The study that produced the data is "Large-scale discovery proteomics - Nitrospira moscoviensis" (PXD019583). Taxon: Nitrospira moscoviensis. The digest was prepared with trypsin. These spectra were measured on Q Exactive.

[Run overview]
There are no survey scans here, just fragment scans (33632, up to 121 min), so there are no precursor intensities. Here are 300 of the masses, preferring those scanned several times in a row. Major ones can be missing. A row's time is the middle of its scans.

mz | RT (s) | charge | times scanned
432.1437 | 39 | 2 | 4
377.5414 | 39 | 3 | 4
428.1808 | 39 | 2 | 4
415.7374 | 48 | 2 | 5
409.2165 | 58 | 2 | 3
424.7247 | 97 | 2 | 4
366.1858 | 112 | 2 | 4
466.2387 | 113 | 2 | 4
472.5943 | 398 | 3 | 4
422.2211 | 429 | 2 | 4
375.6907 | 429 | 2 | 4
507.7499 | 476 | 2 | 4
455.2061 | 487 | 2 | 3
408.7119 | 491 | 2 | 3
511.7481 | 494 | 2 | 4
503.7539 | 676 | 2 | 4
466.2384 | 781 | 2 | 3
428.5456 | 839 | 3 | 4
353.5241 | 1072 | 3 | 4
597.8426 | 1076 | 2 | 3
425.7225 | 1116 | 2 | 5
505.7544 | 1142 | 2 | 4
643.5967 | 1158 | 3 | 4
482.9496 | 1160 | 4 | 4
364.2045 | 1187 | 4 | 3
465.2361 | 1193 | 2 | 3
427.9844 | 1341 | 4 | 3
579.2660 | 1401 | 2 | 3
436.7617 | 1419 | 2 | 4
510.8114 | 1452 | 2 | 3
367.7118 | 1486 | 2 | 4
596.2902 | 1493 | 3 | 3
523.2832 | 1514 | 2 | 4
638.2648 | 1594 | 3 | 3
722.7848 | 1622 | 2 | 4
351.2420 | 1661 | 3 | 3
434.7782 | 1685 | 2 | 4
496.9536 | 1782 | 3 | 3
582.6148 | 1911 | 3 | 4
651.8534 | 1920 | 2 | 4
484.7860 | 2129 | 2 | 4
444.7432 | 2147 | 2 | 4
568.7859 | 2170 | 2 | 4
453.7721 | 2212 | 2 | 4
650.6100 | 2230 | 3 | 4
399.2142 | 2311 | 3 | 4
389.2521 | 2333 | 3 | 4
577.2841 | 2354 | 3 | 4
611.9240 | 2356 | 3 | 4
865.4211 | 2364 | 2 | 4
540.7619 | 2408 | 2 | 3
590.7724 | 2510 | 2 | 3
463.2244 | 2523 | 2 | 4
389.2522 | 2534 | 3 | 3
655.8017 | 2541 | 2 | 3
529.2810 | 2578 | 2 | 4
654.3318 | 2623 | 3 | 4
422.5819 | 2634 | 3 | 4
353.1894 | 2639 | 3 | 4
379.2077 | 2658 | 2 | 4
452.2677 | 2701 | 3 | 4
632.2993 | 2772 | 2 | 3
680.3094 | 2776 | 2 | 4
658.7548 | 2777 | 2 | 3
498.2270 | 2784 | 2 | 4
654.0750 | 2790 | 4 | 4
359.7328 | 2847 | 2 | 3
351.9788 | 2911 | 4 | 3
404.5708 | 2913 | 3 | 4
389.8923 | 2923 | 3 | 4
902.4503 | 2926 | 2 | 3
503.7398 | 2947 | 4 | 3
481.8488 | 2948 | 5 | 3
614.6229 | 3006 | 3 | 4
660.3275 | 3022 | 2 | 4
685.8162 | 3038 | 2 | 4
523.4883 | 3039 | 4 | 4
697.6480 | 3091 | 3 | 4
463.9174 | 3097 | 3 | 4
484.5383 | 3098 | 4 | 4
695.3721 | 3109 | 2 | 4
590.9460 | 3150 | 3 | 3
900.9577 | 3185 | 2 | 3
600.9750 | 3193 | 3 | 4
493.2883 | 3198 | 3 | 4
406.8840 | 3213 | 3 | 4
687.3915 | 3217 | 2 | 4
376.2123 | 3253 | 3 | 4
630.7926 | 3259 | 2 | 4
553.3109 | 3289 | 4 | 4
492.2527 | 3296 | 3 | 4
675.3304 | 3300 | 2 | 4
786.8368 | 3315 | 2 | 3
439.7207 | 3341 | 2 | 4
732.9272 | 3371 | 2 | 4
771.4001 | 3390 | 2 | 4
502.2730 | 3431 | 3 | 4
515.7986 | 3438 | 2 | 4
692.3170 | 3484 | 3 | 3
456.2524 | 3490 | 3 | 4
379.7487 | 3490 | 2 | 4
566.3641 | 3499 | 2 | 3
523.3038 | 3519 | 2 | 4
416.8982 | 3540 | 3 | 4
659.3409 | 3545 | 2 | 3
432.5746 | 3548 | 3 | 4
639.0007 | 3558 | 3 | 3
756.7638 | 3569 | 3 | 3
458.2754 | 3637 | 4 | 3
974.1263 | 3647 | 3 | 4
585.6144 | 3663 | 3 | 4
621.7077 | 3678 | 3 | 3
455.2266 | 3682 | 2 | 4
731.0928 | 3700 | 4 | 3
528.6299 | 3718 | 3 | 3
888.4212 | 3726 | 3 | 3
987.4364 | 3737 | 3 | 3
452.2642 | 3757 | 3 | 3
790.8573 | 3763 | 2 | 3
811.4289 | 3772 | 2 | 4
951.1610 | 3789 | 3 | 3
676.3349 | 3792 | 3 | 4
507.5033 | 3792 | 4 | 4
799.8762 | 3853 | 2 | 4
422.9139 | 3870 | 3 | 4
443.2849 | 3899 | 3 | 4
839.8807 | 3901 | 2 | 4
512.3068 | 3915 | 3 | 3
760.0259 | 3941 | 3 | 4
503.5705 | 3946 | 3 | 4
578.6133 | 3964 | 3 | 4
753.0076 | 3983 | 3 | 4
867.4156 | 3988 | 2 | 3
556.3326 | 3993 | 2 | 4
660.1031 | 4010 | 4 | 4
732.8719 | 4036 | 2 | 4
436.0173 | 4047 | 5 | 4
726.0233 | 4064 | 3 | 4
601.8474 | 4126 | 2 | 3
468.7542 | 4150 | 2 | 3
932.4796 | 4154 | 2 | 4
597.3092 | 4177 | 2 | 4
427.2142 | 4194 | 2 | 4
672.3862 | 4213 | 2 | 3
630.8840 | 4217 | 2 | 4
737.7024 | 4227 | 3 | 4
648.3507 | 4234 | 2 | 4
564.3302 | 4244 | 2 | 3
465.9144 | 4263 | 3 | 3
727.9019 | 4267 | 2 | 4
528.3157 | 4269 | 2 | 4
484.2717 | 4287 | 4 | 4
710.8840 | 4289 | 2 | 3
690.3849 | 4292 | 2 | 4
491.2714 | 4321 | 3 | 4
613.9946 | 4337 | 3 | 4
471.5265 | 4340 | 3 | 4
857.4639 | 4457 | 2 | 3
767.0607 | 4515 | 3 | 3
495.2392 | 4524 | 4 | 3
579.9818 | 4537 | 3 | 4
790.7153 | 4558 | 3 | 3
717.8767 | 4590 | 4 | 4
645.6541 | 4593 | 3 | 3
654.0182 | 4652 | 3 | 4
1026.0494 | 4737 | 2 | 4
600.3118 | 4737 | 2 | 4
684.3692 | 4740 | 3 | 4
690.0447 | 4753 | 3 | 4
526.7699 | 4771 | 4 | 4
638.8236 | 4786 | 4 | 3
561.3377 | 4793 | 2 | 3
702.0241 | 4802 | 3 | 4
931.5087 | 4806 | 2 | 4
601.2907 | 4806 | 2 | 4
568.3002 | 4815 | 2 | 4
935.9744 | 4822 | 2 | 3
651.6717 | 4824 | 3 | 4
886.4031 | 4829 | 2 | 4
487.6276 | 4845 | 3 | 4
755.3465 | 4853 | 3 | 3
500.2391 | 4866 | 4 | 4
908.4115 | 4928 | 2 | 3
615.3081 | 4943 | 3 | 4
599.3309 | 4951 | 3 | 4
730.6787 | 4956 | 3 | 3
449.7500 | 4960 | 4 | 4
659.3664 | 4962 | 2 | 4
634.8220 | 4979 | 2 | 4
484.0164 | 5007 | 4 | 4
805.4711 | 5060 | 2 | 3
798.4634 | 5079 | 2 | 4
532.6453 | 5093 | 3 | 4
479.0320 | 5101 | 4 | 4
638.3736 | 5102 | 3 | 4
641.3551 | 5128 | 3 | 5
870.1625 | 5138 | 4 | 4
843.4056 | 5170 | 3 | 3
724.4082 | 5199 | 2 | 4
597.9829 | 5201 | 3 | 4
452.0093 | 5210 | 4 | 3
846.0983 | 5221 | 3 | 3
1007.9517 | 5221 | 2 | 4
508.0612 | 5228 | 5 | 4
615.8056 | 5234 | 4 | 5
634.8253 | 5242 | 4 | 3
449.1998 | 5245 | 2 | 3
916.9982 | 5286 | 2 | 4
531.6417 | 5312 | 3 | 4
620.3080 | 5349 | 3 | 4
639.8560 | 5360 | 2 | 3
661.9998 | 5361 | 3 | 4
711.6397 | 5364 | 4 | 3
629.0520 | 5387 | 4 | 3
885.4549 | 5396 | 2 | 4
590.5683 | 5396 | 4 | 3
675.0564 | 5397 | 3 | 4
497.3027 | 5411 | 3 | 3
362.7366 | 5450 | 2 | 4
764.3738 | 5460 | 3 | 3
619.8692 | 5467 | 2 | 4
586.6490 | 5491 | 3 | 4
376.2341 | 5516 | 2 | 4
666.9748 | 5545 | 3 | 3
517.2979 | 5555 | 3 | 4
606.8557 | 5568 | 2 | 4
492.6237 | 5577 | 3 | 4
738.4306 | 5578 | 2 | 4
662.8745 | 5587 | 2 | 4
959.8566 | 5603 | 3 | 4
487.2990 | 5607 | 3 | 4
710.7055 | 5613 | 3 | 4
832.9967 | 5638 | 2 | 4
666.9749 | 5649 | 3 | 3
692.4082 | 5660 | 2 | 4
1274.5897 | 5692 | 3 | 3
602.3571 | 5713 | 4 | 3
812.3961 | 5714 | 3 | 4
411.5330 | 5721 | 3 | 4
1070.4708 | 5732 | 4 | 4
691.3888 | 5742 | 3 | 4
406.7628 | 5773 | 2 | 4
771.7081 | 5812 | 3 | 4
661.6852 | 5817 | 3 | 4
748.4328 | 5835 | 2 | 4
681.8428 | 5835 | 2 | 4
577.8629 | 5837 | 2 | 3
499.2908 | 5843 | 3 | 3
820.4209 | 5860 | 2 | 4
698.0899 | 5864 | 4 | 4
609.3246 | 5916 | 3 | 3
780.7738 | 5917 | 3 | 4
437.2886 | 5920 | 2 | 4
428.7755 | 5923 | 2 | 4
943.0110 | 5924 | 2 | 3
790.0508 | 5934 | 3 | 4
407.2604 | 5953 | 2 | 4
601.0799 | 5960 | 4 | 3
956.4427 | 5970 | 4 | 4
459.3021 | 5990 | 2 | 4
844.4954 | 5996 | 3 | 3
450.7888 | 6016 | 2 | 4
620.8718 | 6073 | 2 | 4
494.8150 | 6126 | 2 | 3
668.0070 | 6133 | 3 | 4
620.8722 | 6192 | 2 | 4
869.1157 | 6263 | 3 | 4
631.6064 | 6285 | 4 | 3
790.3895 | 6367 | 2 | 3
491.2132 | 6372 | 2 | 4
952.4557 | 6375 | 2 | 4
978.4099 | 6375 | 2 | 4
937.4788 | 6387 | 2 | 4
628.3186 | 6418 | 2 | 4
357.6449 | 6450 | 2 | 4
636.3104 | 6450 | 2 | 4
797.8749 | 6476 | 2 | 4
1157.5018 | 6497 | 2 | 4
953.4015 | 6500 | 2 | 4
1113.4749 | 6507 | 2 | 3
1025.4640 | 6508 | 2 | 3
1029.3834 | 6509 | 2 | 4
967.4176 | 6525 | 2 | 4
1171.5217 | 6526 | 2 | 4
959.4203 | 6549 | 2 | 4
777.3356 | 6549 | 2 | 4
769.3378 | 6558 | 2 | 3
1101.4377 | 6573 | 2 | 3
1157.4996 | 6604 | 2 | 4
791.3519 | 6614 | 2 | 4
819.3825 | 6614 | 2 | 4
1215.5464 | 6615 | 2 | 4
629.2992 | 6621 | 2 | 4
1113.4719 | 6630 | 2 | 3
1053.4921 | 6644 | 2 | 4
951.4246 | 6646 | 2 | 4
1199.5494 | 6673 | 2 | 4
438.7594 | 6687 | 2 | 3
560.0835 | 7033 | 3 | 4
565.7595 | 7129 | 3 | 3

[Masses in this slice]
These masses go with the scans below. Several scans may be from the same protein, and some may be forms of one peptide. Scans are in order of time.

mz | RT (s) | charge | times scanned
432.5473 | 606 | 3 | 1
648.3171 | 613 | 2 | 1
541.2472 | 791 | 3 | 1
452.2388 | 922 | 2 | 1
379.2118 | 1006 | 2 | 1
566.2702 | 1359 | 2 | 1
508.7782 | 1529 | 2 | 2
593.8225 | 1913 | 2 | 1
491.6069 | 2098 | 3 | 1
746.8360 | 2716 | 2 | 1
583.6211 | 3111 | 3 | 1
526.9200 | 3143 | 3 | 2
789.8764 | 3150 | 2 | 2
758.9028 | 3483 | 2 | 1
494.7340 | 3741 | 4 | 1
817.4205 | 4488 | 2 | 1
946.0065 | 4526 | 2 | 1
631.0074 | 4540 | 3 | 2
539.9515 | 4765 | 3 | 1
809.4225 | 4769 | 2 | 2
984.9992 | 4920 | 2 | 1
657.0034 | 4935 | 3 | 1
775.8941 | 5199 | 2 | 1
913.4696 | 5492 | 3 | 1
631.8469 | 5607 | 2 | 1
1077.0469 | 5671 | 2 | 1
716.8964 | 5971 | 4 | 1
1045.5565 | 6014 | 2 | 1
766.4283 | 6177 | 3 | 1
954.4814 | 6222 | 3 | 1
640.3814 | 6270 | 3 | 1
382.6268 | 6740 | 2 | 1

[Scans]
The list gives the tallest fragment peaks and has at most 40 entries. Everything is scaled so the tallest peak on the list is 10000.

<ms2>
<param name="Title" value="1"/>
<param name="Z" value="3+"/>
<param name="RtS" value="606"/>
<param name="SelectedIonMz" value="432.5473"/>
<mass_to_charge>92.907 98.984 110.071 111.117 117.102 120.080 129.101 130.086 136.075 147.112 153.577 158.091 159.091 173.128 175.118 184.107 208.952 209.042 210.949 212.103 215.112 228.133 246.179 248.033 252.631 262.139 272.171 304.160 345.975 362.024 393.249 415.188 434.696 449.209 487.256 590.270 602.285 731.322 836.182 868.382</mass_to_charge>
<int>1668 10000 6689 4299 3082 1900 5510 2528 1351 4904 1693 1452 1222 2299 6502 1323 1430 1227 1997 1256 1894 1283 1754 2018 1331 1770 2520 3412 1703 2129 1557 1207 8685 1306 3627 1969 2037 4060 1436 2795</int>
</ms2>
Annotated peaks: 110.07 -> imm(H); 158.09 -> y_1-NH3+; 175.12 -> y_1+; 228.13 -> b_2+; 272.17 -> y_2+; 434.70 -> y_7++; 487.26 -> y_4+; 590.27 -> y_10-NH3++; 602.29 -> y_5+; 731.32 -> y_6+; 868.38 -> y_7+
Proposed peptide: VQTVHEDTNPR (99%)

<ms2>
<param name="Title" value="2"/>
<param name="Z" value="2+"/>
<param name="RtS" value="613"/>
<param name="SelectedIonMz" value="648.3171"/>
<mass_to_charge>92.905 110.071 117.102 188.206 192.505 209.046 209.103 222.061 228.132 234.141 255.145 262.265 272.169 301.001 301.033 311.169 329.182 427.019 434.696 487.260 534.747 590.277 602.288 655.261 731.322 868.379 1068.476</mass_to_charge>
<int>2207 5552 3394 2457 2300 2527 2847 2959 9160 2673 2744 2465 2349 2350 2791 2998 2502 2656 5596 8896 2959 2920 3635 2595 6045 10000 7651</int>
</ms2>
The same neutral mass as scan 1, at another charge and at about the same time. Shared peaks include scan 1's b_2+, y_2+, y_4+, y_5+, y_6+, y_7+ and y_7++.
Annotated peaks: 110.07 -> imm(H); 228.13 -> b_2+; 255.15 -> y_2-NH3+; 272.17 -> y_2+; 311.17 -> b_3-H2O+; 329.18 -> b_3+; 434.70 -> y_7++; 487.26 -> y_4+; 534.75 -> y_9++; 590.28 -> y_10-NH3++; 602.29 -> y_5+; 731.32 -> y_6+; 868.38 -> y_7+
Proposed peptide: VQTVHEDTNPR (99%)

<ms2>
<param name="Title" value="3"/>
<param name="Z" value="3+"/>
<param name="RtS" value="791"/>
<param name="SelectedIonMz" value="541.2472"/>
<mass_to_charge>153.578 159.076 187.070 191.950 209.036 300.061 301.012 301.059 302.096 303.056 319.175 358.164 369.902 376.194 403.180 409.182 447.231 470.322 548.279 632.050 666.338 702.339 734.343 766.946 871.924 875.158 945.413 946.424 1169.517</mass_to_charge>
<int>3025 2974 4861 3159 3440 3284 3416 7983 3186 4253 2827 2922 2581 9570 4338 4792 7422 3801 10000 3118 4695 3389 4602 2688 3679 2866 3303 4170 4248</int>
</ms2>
Annotated peaks: 159.08 -> int. GE-CO; 187.07 -> int. GE; 302.10 -> int. GED; 319.18 -> y_3+; 376.19 -> y_4+; 403.18 -> b_4+; 409.18 -> b_8++; 447.23 -> y_5+; 548.28 -> y_6+; 702.34 -> b_7+; 734.34 -> y_8+; 945.41 -> b_10+
Proposed peptide: GHHALGEDAGETAGSGR (99%)

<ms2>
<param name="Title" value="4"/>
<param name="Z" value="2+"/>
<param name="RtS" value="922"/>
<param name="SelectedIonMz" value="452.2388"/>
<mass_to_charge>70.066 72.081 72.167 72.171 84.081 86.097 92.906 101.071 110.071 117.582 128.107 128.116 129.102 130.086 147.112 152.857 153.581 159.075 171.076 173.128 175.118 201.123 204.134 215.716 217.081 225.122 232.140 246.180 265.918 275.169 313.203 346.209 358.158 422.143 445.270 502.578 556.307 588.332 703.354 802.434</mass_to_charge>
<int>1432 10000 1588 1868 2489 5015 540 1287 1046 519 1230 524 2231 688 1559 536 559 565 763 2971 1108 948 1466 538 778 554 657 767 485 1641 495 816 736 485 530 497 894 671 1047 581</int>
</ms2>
Annotated peaks: 72.08 -> imm(V); 84.08 -> imm(K-NH3); 86.10 -> imm(L/I); 129.10 -> y_1-H2O+; 130.09 -> y_1-NH3+; 147.11 -> y_1+; 173.13 -> a_2+; 201.12 -> b_2+; 204.13 -> y_2+; 217.08 -> int. TD; 275.17 -> y_3+; 346.21 -> y_4+; 358.16 -> int. DEL; 588.33 -> y_6+; 703.35 -> y_7+
Proposed peptide: VTDELAAGK (85%); else something else (15%)

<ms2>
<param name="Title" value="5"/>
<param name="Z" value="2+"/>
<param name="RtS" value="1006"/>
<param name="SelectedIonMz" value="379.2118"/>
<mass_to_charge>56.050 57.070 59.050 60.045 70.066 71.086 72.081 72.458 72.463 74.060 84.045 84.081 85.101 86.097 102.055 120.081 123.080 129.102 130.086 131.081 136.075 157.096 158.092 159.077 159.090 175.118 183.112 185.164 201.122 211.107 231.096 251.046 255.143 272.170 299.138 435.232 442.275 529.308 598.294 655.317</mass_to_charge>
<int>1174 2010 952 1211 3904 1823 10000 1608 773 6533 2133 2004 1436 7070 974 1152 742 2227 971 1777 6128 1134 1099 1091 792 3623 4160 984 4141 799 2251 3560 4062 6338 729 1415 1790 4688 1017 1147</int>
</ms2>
Annotated peaks: 60.05 -> imm(S); 70.07 -> imm(P); 72.08 -> imm(V); 84.05 -> imm(E-H2O); 86.10 -> imm(L/I); 102.06 -> a_1+; 158.09 -> y_1-NH3+; 175.12 -> y_1+; 201.12 -> a_2+; 211.11 -> b_2-H2O+; 255.14 -> y_2-NH3+; 272.17 -> y_2+; 442.28 -> y_4+; 529.31 -> y_5+
Proposed peptide: EVSGIPR (80%); else something else (20%)

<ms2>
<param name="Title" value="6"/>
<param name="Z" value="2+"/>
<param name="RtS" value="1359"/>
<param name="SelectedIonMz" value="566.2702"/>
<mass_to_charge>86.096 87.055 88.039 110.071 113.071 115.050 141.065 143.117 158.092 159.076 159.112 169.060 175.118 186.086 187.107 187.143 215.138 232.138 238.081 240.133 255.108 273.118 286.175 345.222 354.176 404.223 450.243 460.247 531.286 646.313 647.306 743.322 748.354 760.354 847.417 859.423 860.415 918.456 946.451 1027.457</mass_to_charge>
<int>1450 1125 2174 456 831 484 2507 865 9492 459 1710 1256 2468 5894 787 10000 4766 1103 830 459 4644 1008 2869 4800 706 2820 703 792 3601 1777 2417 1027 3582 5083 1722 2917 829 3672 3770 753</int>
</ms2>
Annotated peaks: 86.10 -> imm(L/I); 87.06 -> a_1+; 88.04 -> imm(D); 141.07 -> int. AS-H2O; 158.09 -> a_2+; 159.08 -> int. AS; 159.11 -> int. SV-CO; 169.06 -> b_2-NH3+; 175.12 -> y_1+; 186.09 -> b_2+; 187.11 -> int. SV; 232.14 -> y_2+; 255.11 -> b_3-H2O+; 273.12 -> b_3+; 345.22 -> y_3+; 354.18 -> b_4-H2O+; 460.25 -> y_4+; 531.29 -> y_5+; 646.31 -> y_6+; 743.32 -> y_7-NH3+; 760.35 -> y_7+; 859.42 -> y_8+; 946.45 -> y_9+
Proposed peptide: NASVNDADLGR (99%)
Probable co-eluting peptide: TIAVTGADGTAR (2+, m/z 566.80): 215.14 -> b_2+; 286.18 -> b_3+; 404.22 -> y_4+; 647.31 -> y_7+; 748.35 -> y_8+; 847.42 -> y_9+; 918.46 -> y_10+

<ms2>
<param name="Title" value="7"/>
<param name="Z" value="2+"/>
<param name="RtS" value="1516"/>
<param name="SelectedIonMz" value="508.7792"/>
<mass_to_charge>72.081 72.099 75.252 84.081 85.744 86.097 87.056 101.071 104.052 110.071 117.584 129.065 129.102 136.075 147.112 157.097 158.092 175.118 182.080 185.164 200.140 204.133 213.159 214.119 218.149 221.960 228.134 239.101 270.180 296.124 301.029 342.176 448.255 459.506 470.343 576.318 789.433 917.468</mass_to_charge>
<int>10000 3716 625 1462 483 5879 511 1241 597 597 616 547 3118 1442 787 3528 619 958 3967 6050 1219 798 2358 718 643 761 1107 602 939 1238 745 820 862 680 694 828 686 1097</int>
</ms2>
Annotated peaks: 72.08 -> imm(V); 84.08 -> imm(K-NH3); 87.06 -> imm(N); 101.07 -> imm(Q); 104.05 -> imm(M); 129.10 -> a_2+; 147.11 -> y_1+; 157.10 -> b_2+; 200.14 -> a_3+; 218.15 -> y_2+; 228.13 -> b_3+; 342.18 -> b_4+; 448.26 -> y_4+; 576.32 -> y_5+; 789.43 -> y_7+
Proposed peptide: VGANVQMVAK (99%)

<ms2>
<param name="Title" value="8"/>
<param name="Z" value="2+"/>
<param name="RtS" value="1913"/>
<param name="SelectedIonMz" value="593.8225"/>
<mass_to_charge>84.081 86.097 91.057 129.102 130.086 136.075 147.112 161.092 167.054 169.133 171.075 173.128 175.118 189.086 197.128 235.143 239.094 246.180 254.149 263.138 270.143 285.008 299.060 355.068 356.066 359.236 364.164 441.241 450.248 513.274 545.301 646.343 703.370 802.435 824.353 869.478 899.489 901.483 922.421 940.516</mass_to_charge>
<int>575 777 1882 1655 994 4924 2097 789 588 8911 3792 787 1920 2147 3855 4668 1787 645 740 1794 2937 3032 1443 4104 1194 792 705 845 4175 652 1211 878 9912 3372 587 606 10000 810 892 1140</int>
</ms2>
Annotated peaks: 86.10 -> imm(L/I); 161.09 -> a_2+; 169.13 -> int. VP-CO; 171.08 -> b_2-H2O+; 175.12 -> y_1+; 189.09 -> b_2+; 197.13 -> int. VP; 254.15 -> int. PVG; 270.14 -> b_3-H2O+; 359.24 -> y_3+; 441.24 -> y_9-H2O++; 450.25 -> y_9++; 545.30 -> y_5+; 646.34 -> y_6+; 703.37 -> y_7+; 802.44 -> y_8+; 899.49 -> y_9+
Proposed peptide: STVPVGTGEAIR (99%)

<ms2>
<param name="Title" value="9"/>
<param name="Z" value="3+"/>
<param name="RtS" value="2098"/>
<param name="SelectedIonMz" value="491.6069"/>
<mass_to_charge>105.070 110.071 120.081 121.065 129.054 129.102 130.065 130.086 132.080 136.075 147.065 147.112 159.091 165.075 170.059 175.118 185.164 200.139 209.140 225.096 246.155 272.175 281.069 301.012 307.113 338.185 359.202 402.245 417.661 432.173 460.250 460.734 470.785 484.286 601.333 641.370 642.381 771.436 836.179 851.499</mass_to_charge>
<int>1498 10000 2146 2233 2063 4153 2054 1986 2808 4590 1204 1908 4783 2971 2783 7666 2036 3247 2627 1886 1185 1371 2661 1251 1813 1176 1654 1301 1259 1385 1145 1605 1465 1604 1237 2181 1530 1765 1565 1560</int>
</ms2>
Annotated peaks: 110.07 -> imm(H); 120.08 -> imm(F); 129.10 -> b_2++; 136.08 -> imm(Y); 175.12 -> y_1+; 641.37 -> y_6+
Proposed peptide: KKHYAGFPAQAVR (35%); else something else (65%)

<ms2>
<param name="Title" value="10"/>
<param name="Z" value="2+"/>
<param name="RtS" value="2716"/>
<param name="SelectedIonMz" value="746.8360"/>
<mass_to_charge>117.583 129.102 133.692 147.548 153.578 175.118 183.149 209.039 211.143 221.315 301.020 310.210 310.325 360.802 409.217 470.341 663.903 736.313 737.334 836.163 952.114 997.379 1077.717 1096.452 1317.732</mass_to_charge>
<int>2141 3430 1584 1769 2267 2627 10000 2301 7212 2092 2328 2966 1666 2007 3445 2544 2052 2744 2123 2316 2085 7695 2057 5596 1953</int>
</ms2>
Annotated peaks: 175.12 -> y_1+; 409.22 -> y_3+; 736.31 -> y_6+; 1096.45 -> y_9+
Proposed peptide: GEPIVC(cam)TPDDAYR (90%)

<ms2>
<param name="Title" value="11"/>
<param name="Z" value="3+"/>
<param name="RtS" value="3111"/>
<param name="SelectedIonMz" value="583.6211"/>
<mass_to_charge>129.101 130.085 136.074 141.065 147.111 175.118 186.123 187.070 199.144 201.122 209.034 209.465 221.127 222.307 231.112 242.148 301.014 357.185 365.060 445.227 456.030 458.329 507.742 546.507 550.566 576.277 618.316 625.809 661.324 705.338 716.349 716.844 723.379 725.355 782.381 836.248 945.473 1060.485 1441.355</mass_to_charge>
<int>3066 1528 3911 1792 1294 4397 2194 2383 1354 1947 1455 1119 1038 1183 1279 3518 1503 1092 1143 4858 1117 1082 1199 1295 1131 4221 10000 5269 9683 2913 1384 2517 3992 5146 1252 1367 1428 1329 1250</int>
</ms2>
Annotated peaks: 175.12 -> y_1+; 187.07 -> b_2+; 242.15 -> int. LQ; 445.23 -> y_8++; 576.28 -> y_10++; 618.32 -> y_6+; 625.81 -> y_11++; 661.32 -> y_12++; 716.35 -> y_13-H2O++; 716.84 -> y_13-NH3++; 725.36 -> y_13++
Proposed peptide: ADLQAVFDRDPSATSR (99%)

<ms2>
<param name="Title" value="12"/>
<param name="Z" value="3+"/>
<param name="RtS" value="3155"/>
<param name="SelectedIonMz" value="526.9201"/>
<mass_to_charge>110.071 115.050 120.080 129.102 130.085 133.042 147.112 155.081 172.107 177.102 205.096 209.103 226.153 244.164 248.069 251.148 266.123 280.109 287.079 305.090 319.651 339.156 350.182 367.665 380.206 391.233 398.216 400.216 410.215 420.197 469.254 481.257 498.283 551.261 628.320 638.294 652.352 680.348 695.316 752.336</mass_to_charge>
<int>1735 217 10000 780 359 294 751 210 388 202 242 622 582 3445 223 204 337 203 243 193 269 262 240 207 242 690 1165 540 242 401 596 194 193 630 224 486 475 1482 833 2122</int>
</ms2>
Annotated peaks: 110.07 -> imm(H); 115.05 -> int. GG; 120.08 -> imm(F); 129.10 -> y_1-H2O+; 130.09 -> y_1-NH3+; 133.04 -> imm(C(cam)); 147.11 -> y_1+; 155.08 -> int. GP; 177.10 -> int. GF-CO; 205.10 -> int. GF; 209.10 -> int. HA; 226.15 -> y_2-H2O+; 244.16 -> y_2+; 248.07 -> int. SC(cam); 251.15 -> int. LH; 266.12 -> int. HAG; 287.08 -> int. GSC(cam)-H2O; 305.09 -> int. GSC(cam); 319.65 -> y_5++; 339.16 -> y_6-H2O++; 367.67 -> y_7-H2O++; 380.21 -> b_3-H2O+; 391.23 -> y_3+; 398.22 -> b_3+; 469.25 -> b_4+; 551.26 -> y_4+; 638.29 -> y_5+; 652.35 -> a_7+; 680.35 -> b_7+; 695.32 -> y_6+; 752.34 -> y_7+
Proposed peptide: FLHAGPGFGGSC(cam)FPK (99%)

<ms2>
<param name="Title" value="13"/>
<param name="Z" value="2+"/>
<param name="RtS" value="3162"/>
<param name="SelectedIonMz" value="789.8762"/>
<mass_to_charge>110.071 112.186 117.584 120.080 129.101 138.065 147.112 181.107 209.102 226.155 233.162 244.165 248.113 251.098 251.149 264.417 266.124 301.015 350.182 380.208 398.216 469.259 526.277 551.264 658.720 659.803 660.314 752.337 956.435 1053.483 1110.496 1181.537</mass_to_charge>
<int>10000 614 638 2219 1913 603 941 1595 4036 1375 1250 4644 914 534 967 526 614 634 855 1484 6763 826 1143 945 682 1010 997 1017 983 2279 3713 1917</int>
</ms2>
The same neutral mass as scan 12, at another charge and at about the same time. Recurring here: that scan's b_3+, b_4+, y_1+, y_2+, y_4+ and y_7+.
Annotated peaks: 110.07 -> imm(H); 120.08 -> imm(F); 129.10 -> y_1-H2O+; 147.11 -> y_1+; 181.11 -> int. HA-CO; 209.10 -> int. HA; 226.16 -> y_2-H2O+; 233.16 -> a_2+; 244.17 -> y_2+; 251.15 -> int. LH; 266.12 -> int. HAG; 380.21 -> b_3-H2O+; 398.22 -> b_3+; 469.26 -> b_4+; 526.28 -> b_5+; 551.26 -> y_4+; 659.80 -> y_13++; 752.34 -> y_7+; 956.44 -> y_9+; 1053.48 -> y_10+; 1110.50 -> y_11+; 1181.54 -> y_12+
Proposed peptide: FLHAGPGFGGSC(cam)FPK (99%)

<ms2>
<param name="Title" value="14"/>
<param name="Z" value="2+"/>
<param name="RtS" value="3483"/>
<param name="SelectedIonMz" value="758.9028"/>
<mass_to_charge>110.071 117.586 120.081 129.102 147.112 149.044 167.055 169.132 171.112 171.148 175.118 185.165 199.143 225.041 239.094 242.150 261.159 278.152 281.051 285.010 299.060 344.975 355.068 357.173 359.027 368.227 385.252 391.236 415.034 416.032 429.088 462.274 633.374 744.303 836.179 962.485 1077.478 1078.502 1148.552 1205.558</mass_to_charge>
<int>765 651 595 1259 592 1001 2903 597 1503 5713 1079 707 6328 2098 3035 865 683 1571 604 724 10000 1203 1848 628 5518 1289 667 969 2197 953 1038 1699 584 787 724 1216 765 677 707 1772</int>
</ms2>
Annotated peaks: 129.10 -> y_1-H2O+; 147.11 -> y_1+; 171.15 -> a_2+; 199.14 -> b_2+; 242.15 -> int. IGA; 278.15 -> y_2+; 357.17 -> int. IGAD; 391.24 -> y_3+; 462.27 -> y_4+; 962.49 -> y_9+; 1148.55 -> y_11+
Proposed peptide: VVIGADSDQAVAIMK (99%)

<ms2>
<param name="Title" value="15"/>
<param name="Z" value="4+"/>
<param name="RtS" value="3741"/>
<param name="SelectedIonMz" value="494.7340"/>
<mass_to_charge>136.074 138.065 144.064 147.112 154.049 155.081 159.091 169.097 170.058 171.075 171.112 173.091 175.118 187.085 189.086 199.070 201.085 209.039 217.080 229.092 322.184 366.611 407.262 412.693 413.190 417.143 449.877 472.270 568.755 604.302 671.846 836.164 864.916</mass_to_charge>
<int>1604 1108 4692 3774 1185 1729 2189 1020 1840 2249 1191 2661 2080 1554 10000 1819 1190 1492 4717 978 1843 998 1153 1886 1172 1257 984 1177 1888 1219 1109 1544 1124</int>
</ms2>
Annotated peaks: none
Proposed peptide: unknown

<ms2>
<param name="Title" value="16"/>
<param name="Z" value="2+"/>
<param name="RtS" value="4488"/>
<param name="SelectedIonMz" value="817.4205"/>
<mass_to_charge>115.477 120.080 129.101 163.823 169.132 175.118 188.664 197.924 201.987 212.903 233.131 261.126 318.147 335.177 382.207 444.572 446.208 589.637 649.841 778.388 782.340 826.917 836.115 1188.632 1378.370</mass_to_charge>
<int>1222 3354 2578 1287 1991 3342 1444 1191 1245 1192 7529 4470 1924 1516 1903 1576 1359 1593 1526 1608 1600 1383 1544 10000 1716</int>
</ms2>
Annotated peaks: 175.12 -> y_1+; 233.13 -> a_2+; 261.13 -> b_2+; 318.15 -> b_3+; 382.21 -> b_4-CH4SO+; 446.21 -> b_4+; 649.84 -> y_12-H2O++; 778.39 -> y_7+; 1188.63 -> y_11+
Proposed peptide: M(ox)IGQPTVLSAINSMR (90%)

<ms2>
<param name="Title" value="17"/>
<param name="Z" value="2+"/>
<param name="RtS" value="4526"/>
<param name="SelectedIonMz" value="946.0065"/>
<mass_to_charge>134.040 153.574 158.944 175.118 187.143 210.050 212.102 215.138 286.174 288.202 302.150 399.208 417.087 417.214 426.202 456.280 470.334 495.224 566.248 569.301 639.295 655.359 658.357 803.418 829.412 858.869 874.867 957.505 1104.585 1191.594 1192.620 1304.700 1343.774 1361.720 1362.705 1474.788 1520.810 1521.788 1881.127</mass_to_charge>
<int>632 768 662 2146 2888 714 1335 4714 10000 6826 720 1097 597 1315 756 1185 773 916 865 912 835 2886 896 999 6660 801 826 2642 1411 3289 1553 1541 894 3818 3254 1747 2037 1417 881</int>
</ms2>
Annotated peaks: 175.12 -> y_1+; 187.14 -> a_2+; 212.10 -> int. PN; 215.14 -> b_2+; 286.17 -> b_3+; 288.20 -> y_2+; 302.15 -> int. MLG; 399.21 -> b_4-H2O+; 417.21 -> b_4+; 569.30 -> b_6-H2O+; 803.42 -> y_14++; 829.41 -> y_7+; 957.51 -> y_8+; 1104.59 -> y_9+; 1191.59 -> y_10+; 1304.70 -> y_11+; 1361.72 -> y_12+; 1474.79 -> y_13+
Proposed peptide: TLAMLGLSFKPNTNDLR (99%)

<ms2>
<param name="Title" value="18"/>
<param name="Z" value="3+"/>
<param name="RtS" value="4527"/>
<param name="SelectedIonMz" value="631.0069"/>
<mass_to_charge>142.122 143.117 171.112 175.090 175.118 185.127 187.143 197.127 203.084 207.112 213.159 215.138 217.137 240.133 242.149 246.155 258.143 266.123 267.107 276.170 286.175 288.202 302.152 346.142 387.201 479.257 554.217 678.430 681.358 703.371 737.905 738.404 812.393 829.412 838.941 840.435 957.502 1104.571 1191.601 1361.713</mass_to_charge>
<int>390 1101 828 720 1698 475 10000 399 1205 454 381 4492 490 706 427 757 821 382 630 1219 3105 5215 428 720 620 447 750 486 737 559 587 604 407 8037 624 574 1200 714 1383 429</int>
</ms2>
Same neutral mass as scan 17, at another charge and at about the same time. Recurring here: that scan's b_3+, y_1+, y_2+, y_7+, y_8+, y_9+, y_10+ and y_12+.
Annotated peaks: 143.12 -> int. LG-CO; 171.11 -> int. LG; 175.09 -> int. AM-CO; 175.12 -> y_1+; 185.13 -> int. LA; 187.14 -> a_2+; 197.13 -> b_2-H2O+; 203.08 -> int. AM; 215.14 -> b_2+; 240.13 -> int. GLS-H2O; 258.14 -> int. GLS; 276.17 -> int. FK; 286.18 -> b_3+; 288.20 -> y_2+; 302.15 -> int. MLG; 479.26 -> y_8++; 681.36 -> y_12++; 737.91 -> y_13++; 738.40 -> y_13++ iso1; 812.39 -> y_7-NH3+; 829.41 -> y_7+; 838.94 -> y_15++; 957.50 -> y_8+; 1104.57 -> y_9+; 1191.60 -> y_10+; 1361.71 -> y_12+
Proposed peptide: TLAMLGLSFKPNTNDLR (99%)

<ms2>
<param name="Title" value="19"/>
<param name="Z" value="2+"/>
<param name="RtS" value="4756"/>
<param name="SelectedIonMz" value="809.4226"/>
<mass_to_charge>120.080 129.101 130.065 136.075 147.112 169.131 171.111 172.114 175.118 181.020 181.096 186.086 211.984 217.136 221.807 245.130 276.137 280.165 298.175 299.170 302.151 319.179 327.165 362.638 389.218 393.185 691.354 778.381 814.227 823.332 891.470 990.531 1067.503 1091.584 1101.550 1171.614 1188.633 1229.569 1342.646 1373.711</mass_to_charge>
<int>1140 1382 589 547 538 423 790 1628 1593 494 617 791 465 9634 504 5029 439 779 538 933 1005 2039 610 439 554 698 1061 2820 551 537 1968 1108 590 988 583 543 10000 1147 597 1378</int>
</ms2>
Compared with scan 16, this peptide measures about 16.00 Da lighter. Shared peaks include scan 16's y_1+, y_7+ and y_11+. Shifted by that mass: that scan's b_2+ to 245.13, b_3+ to 302.15.
Annotated peaks: 171.11 -> int. IG; 175.12 -> y_1+; 186.09 -> int. GQ; 217.14 -> a_2+; 245.13 -> b_2+; 280.17 -> int. PTV-H2O; 298.18 -> int. PTV; 299.17 -> int. IGQ; 302.15 -> b_3+; 327.17 -> int. QPT; 393.19 -> y_3+; 691.35 -> y_6+; 778.38 -> y_7+; 891.47 -> y_8+; 990.53 -> y_9+; 1091.58 -> y_10+; 1171.61 -> y_11-NH3+; 1188.63 -> y_11+; 1373.71 -> y_13+
Proposed peptide: MIGQPTVLSAINSMR (99%)

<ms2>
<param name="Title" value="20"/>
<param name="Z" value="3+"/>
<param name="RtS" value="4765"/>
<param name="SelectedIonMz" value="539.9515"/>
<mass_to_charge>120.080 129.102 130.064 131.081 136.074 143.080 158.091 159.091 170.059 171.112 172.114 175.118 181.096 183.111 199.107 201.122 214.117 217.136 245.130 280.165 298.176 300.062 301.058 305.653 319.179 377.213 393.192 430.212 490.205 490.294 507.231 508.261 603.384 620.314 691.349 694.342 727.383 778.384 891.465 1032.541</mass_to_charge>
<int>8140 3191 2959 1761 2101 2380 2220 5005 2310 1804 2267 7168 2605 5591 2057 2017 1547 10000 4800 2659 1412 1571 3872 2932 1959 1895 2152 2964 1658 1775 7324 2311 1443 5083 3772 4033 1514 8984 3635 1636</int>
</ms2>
Same neutral mass as scan 19, at another charge and at about the same time. The peaks in common include that scan's b_2+, y_1+, y_3+, y_6+, y_7+ and y_8+.
Annotated peaks: 158.09 -> y_1-NH3+; 171.11 -> int. IG; 175.12 -> y_1+; 181.10 -> int. PT-H2O; 183.11 -> int. TV-H2O; 199.11 -> int. PT; 201.12 -> int. TV; 217.14 -> a_2+; 245.13 -> b_2+; 280.17 -> int. PTV-H2O; 298.18 -> int. PTV; 393.19 -> y_3+; 430.21 -> b_4+; 490.21 -> y_4-NH3+; 507.23 -> y_4+; 620.31 -> y_5+; 691.35 -> y_6+; 727.38 -> b_7+; 778.38 -> y_7+; 891.47 -> y_8+
Proposed peptide: MIGQPTVLSAINSMR (99%)

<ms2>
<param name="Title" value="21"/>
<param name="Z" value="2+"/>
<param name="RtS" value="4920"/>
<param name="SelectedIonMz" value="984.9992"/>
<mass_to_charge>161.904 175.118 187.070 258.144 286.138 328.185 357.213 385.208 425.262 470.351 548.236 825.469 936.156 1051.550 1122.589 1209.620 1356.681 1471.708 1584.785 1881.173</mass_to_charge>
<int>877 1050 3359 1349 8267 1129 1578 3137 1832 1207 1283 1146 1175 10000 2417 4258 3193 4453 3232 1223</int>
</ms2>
Annotated peaks: 175.12 -> y_1+; 187.07 -> b_2+; 258.14 -> a_3+; 286.14 -> b_3+; 328.19 -> int. EVV; 357.21 -> a_4+; 385.21 -> b_4+; 425.26 -> y_3+; 825.47 -> y_7+; 1051.55 -> y_9+; 1122.59 -> y_10+; 1209.62 -> y_11+; 1356.68 -> y_12+; 1471.71 -> y_13+; 1584.79 -> y_14+
Proposed peptide: GEVVIDFSAPEASLEHLR (99%)

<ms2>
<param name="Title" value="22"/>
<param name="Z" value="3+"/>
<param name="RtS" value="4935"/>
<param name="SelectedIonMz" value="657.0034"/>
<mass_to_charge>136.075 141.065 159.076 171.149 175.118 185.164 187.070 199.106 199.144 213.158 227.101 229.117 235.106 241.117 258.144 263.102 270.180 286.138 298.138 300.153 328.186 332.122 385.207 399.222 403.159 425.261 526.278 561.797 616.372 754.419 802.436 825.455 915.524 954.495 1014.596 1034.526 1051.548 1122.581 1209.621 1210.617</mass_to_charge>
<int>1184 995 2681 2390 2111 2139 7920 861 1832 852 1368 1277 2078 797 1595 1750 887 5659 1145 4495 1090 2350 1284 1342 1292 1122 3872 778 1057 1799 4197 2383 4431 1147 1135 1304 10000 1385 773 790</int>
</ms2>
The same neutral mass as scan 21, at another charge and at about the same time. Recurring here: scan 21's b_3+, b_4+, y_1+, y_3+, y_7+, y_9+, y_10+ and y_11+.
Annotated peaks: 159.08 -> a_2+; 171.15 -> int. VV-CO; 175.12 -> y_1+; 185.16 -> int. VI-CO; 187.07 -> b_2+; 199.11 -> int. PE-CO; 199.14 -> int. VV; 213.16 -> int. VI; 227.10 -> int. PE; 229.12 -> int. EV; 235.11 -> int. FS; 258.14 -> a_3+; 263.10 -> int. DF; 286.14 -> b_3+; 298.14 -> int. APE; 328.19 -> int. EVV; 385.21 -> b_4+; 425.26 -> y_3+; 526.28 -> y_9++; 561.80 -> y_10++; 754.42 -> y_6+; 825.46 -> y_7+; 954.50 -> y_8+; 1034.53 -> y_9-NH3+; 1051.55 -> y_9+; 1122.58 -> y_10+; 1209.62 -> y_11+; 1210.62 -> y_11+ iso1
Proposed peptide: GEVVIDFSAPEASLEHLR (99%)

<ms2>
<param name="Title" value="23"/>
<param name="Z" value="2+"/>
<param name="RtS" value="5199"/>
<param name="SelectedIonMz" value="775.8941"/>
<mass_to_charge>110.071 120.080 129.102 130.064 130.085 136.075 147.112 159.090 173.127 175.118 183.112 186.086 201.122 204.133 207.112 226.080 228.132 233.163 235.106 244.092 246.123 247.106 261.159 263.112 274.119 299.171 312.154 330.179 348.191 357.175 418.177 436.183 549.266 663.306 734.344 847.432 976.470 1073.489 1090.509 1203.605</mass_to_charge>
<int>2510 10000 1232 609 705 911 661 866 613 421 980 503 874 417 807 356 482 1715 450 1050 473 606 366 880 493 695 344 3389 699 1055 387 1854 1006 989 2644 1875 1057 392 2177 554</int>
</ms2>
Annotated peaks: 120.08 -> imm(F); 129.10 -> y_1-H2O+; 130.09 -> y_1-NH3+; 147.11 -> y_1+; 173.13 -> a_2+; 183.11 -> b_2-H2O+; 186.09 -> int. AN; 201.12 -> b_2+; 207.11 -> int. SF-CO; 226.08 -> int. NE-H2O; 228.13 -> int. IN; 233.16 -> int. FI-CO; 235.11 -> int. SF; 244.09 -> int. NE; 246.12 -> int. LC(cam)-CO; 261.16 -> int. FI; 274.12 -> int. LC(cam); 299.17 -> int. IAN; 330.18 -> b_3-H2O+; 348.19 -> b_3+; 357.18 -> int. INE; 418.18 -> y_3-H2O+; 436.18 -> y_3+; 549.27 -> y_4+; 663.31 -> y_5+; 734.34 -> y_6+; 847.43 -> y_7+; 976.47 -> y_8+; 1073.49 -> y_9-NH3+; 1090.51 -> y_9+; 1203.61 -> y_10+
Proposed peptide: ISFINEIANLC(cam)EK (99%)

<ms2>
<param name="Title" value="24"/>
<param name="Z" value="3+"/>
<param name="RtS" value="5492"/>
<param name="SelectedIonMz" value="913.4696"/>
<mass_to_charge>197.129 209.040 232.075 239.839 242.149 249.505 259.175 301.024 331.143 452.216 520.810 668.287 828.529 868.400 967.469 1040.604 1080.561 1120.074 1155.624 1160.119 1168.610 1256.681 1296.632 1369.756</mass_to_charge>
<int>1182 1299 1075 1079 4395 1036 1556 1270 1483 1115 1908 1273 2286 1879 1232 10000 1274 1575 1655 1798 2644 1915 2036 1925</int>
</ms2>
Annotated peaks: none
Proposed peptide: unassigned

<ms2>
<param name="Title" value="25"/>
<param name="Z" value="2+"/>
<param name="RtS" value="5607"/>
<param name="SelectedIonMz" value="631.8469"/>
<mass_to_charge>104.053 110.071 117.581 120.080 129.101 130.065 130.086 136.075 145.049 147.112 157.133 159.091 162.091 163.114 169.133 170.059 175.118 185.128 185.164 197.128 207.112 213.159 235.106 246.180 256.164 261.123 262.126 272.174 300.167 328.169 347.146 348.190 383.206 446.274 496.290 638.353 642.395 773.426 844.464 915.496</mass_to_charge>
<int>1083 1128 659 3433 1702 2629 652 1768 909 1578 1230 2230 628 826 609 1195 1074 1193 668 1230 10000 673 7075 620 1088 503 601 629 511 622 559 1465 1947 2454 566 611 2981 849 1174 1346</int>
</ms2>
Annotated peaks: 104.05 -> imm(M); 120.08 -> imm(F); 129.10 -> y_1-H2O+; 130.09 -> y_1-NH3+; 147.11 -> y_1+; 157.13 -> int. LA-CO; 159.09 -> imm(W); 169.13 -> int. PV-CO; 185.13 -> int. LA; 197.13 -> int. PV; 207.11 -> a_2+; 235.11 -> b_2+; 256.16 -> int. LAA; 272.17 -> int. WL-CO; 300.17 -> int. WL; 328.17 -> int. MPV; 348.19 -> b_3+; 383.21 -> int. PVW; 446.27 -> y_3+; 496.29 -> int. PVWL; 642.40 -> y_5+; 773.43 -> y_6+; 844.46 -> y_7+
Proposed peptide: SFLAAMPVWLK (99%)

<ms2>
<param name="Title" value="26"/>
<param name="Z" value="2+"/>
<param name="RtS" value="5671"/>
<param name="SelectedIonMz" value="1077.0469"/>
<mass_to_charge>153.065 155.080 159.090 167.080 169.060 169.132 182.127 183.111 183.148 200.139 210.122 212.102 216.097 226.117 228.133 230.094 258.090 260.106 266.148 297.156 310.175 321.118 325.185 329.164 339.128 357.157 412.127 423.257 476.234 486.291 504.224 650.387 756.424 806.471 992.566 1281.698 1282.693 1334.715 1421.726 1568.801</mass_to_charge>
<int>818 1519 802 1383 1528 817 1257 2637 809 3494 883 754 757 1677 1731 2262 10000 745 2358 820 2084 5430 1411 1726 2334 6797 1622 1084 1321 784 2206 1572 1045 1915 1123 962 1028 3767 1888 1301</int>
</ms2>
Annotated peaks: 200.14 -> a_2+; 210.12 -> b_2-H2O+; 228.13 -> b_2+; 310.18 -> y_2+; 325.19 -> b_3+; 357.16 -> int. VPC(cam); 423.26 -> y_3+; 504.22 -> int. PC(cam)VF; 650.39 -> y_5+; 806.47 -> y_7+; 992.57 -> y_9+; 1334.72 -> y_12+; 1421.73 -> y_13+; 1568.80 -> y_14+
Proposed peptide: QVPC(cam)VFSPNMSVGVNLLYK isolated at M+1 (99%)

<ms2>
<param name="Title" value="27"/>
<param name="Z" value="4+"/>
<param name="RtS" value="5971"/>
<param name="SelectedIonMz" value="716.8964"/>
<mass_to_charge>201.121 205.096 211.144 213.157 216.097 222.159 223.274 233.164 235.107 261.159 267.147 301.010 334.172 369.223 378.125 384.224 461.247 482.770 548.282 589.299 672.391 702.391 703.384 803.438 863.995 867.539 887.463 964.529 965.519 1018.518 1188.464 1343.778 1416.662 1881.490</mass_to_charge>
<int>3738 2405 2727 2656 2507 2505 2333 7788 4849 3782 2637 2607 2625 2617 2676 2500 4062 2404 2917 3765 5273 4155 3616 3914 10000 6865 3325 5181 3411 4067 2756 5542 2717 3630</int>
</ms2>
Annotated peaks: 334.17 -> b_3+; 384.22 -> int. PASK; 672.39 -> y_12++; 864.00 -> y_16++; 867.54 -> y_8+; 1343.78 -> y_12+
Proposed peptide: SVFLLSIDFDPASKPELHPQAVAILR isolated at M+1 (60%); else something else (40%)

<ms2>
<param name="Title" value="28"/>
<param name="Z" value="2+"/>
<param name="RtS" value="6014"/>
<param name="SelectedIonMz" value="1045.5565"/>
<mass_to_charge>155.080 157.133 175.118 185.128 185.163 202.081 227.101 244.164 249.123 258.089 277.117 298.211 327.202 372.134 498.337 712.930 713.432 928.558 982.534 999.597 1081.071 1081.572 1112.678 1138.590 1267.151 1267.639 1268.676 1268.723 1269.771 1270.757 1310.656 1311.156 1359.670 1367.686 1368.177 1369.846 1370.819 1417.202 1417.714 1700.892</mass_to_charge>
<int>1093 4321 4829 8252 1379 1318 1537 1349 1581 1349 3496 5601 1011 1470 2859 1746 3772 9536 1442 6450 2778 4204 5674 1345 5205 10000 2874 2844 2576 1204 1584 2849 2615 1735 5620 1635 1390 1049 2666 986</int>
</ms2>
Annotated peaks: 175.12 -> y_1+; 249.12 -> a_2+; 277.12 -> b_2+; 498.34 -> y_4+; 928.56 -> y_8+; 999.60 -> y_9+; 1112.68 -> y_10+; 1700.89 -> y_17+
Proposed peptide: FELGGGC(cam)TGVIAPGLYPLLR (90%)

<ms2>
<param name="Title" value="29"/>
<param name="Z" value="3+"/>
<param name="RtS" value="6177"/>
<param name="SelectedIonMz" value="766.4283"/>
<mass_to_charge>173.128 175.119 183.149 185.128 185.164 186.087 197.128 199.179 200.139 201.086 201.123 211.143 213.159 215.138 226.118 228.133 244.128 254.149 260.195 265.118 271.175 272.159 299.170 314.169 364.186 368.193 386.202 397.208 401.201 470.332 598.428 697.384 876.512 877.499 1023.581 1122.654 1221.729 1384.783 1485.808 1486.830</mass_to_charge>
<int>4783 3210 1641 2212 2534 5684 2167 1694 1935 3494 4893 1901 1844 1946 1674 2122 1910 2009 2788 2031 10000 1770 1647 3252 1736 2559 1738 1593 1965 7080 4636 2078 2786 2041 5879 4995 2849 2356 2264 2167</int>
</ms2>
Annotated peaks: 173.13 -> int. IS-CO; 183.15 -> int. PL-CO; 185.13 -> int. LA; 186.09 -> b_3+; 197.13 -> int. LT-H2O; 201.09 -> int. AE; 201.12 -> int. IS; 211.14 -> int. PL; 215.14 -> int. LT; 228.13 -> int. GGI; 244.13 -> int. DK; 254.15 -> int. SLA-H2O; 260.20 -> y_2+; 265.12 -> int. TY; 271.18 -> a_4+; 272.16 -> int. SLA; 299.17 -> b_4+; 314.17 -> int. LAE; 364.19 -> int. TYV; 368.19 -> b_5-H2O+; 386.20 -> b_5+; 401.20 -> int. SLAE; 470.33 -> y_4+; 598.43 -> y_5+; 876.51 -> y_7+; 1023.58 -> y_8+; 1122.65 -> y_9+; 1221.73 -> y_10+; 1384.78 -> y_11+; 1485.81 -> y_12+
Proposed peptide: AGGISLAELTYVVFYDKPLLK (99%)

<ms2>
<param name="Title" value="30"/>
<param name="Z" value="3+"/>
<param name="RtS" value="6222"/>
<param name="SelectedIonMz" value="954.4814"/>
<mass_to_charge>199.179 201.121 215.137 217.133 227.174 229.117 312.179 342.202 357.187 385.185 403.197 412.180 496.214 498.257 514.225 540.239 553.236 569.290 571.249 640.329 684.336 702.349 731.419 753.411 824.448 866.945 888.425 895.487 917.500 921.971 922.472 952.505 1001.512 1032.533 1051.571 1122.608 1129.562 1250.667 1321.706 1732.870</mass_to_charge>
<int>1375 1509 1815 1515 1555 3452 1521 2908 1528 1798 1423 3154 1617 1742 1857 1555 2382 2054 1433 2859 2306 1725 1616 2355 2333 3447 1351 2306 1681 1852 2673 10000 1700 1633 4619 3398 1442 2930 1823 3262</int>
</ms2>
Annotated peaks: 312.18 -> y_2+; 403.20 -> int. GPFT; 412.18 -> int. PAAGD; 498.26 -> y_3+; 514.23 -> b_5-H2O+; 569.29 -> y_4+; 571.25 -> b_6-H2O+; 640.33 -> y_5+; 684.34 -> b_7-H2O+; 702.35 -> b_7+; 753.41 -> y_6+; 824.45 -> y_7+; 866.95 -> y_19++; 888.43 -> b_8+; 895.49 -> y_8+; 921.97 -> y_20-H2O++; 922.47 -> y_20-NH3++; 952.51 -> y_9+; 1001.51 -> b_9+; 1051.57 -> y_10+; 1122.61 -> y_11+; 1129.56 -> b_10+; 1250.67 -> y_13+; 1321.71 -> y_14+; 1732.87 -> y_19+
Proposed peptide: EGPFTGLWIQPAAGDAGAAVGAALAAWHR (99%)

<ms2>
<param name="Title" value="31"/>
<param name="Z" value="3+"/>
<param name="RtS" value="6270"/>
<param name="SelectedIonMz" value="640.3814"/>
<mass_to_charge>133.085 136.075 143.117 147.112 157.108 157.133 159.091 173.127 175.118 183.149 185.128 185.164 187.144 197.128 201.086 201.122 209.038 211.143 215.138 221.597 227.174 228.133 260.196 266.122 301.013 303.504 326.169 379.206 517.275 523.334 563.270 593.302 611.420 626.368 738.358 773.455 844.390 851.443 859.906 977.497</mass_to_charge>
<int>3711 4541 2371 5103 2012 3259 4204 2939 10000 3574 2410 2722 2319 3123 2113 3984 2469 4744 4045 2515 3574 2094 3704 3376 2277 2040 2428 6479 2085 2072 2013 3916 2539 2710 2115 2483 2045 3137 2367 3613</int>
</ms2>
Annotated peaks: 147.11 -> y_1+; 260.20 -> y_2+; 266.12 -> b_2+; 379.21 -> b_3+; 851.44 -> b_7+
Proposed peptide: QHIPVEFLEQILLVLK (90%)

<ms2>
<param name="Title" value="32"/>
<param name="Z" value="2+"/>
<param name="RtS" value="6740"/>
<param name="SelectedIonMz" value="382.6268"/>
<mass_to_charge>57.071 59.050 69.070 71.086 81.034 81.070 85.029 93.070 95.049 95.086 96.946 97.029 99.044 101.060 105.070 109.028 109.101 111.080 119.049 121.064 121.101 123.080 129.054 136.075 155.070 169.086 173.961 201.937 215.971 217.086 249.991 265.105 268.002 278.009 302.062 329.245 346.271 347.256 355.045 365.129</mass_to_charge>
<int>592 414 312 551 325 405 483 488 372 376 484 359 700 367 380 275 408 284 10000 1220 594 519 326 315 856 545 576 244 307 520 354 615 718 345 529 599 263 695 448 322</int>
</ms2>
Annotated peaks: none
Proposed peptide: unidentified

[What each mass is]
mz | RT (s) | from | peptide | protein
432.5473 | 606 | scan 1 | VQTVHEDTNPR | Carbamoyltransferase (A0A0K2G849)
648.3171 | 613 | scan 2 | VQTVHEDTNPR | Carbamoyltransferase (A0A0K2G849)
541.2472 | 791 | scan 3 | GHHALGEDAGETAGSGR | dapB
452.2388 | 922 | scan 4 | VTDELAAGK | Carbamoyltransferase (A0A0K2G849)
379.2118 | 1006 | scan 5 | EVSGIPR (uncertain) | -
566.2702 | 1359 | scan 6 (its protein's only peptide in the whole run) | NASVNDADLGR | cobS (rests on one peptide)
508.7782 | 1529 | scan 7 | VGANVQMVAK | udg
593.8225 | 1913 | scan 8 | STVPVGTGEAIR | udg
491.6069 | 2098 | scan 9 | KKHYAGFPAQAVR (only a guess) | Carbamoyltransferase (A0A0K2G849), if the peptide is right
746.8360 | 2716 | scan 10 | GEPIVC(cam)TPDDAYR | Carbamoyltransferase (A0A0K2G849)
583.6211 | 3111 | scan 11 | ADLQAVFDRDPSATSR | cysE
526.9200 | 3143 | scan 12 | FLHAGPGFGGSC(cam)FPK | udg
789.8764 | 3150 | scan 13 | FLHAGPGFGGSC(cam)FPK | udg
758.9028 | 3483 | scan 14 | VVIGADSDQAVAIMK | udg
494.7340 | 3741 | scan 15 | unknown | -
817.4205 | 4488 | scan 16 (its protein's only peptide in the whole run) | M(ox)IGQPTVLSAINSMR | Transmembrane protein (PGPGW) (A0A0K2GJ34) (rests on one peptide)
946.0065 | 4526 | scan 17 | TLAMLGLSFKPNTNDLR | udg
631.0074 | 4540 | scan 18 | TLAMLGLSFKPNTNDLR | udg
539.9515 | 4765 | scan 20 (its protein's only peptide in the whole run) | MIGQPTVLSAINSMR | Transmembrane protein (PGPGW) (A0A0K2GJ34) (rests on one peptide)
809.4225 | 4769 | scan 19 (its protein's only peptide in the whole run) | MIGQPTVLSAINSMR | Transmembrane protein (PGPGW) (A0A0K2GJ34) (rests on one peptide)
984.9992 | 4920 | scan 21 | GEVVIDFSAPEASLEHLR | dapB
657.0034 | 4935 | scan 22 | GEVVIDFSAPEASLEHLR | dapB
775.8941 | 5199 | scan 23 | ISFINEIANLC(cam)EK | udg
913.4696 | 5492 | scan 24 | unknown | -
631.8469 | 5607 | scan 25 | SFLAAMPVWLK | Carbamoyltransferase (A0A0K2G849)
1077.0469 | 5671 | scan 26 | QVPC(cam)VFSPNMSVGVNLLYK isolated at M+1 | dapB
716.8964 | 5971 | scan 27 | SVFLLSIDFDPASKPELHPQAVAILR isolated at M+1 (uncertain) | Uncharacterized protein (A0A0K2GFG2), if the peptide is right
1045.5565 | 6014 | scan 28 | FELGGGC(cam)TGVIAPGLYPLLR | Uncharacterized protein (A0A0K2GFG2)
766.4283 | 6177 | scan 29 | AGGISLAELTYVVFYDKPLLK | Carbamoyltransferase (A0A0K2G849)
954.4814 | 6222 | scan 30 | EGPFTGLWIQPAAGDAGAAVGAALAAWHR | Carbamoyltransferase (A0A0K2G849)
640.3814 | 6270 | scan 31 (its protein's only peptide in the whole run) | QHIPVEFLEQILLVLK | Putative HTH-type transcriptional regulator rrf2-like (A0A0K2GFG9) (rests on one peptide)
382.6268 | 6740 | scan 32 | unknown | -

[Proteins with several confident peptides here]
- Scans 1, 2, 4, 10, 25, 29 and 30: 6 peptides of Carbamoyltransferase (NITMOv2_0344, A0A0K2G849). These scans cover residues 53-73, 91-101, 326-354, 406-414, 529-539 and 565-577 of its 615 residues. Scan 9 may belong here too.
- Scans 3, 21, 22 and 26: 3 peptides of 4-hydroxy-tetrahydrodipicolinate reductase (dapB, A0A0K2G7A9). These scans cover residues 37-53, 69-86 and 116-134 of its 267 residues.
- Scans 7, 8, 12, 13, 14, 17, 18 and 23: 6 peptides of UDP-glucose 6-dehydrogenase (udg, A0A0K2GIT0). These scans cover residues 120-131, 168-182, 218-240, 252-266 and 314-330 of its 438 residues.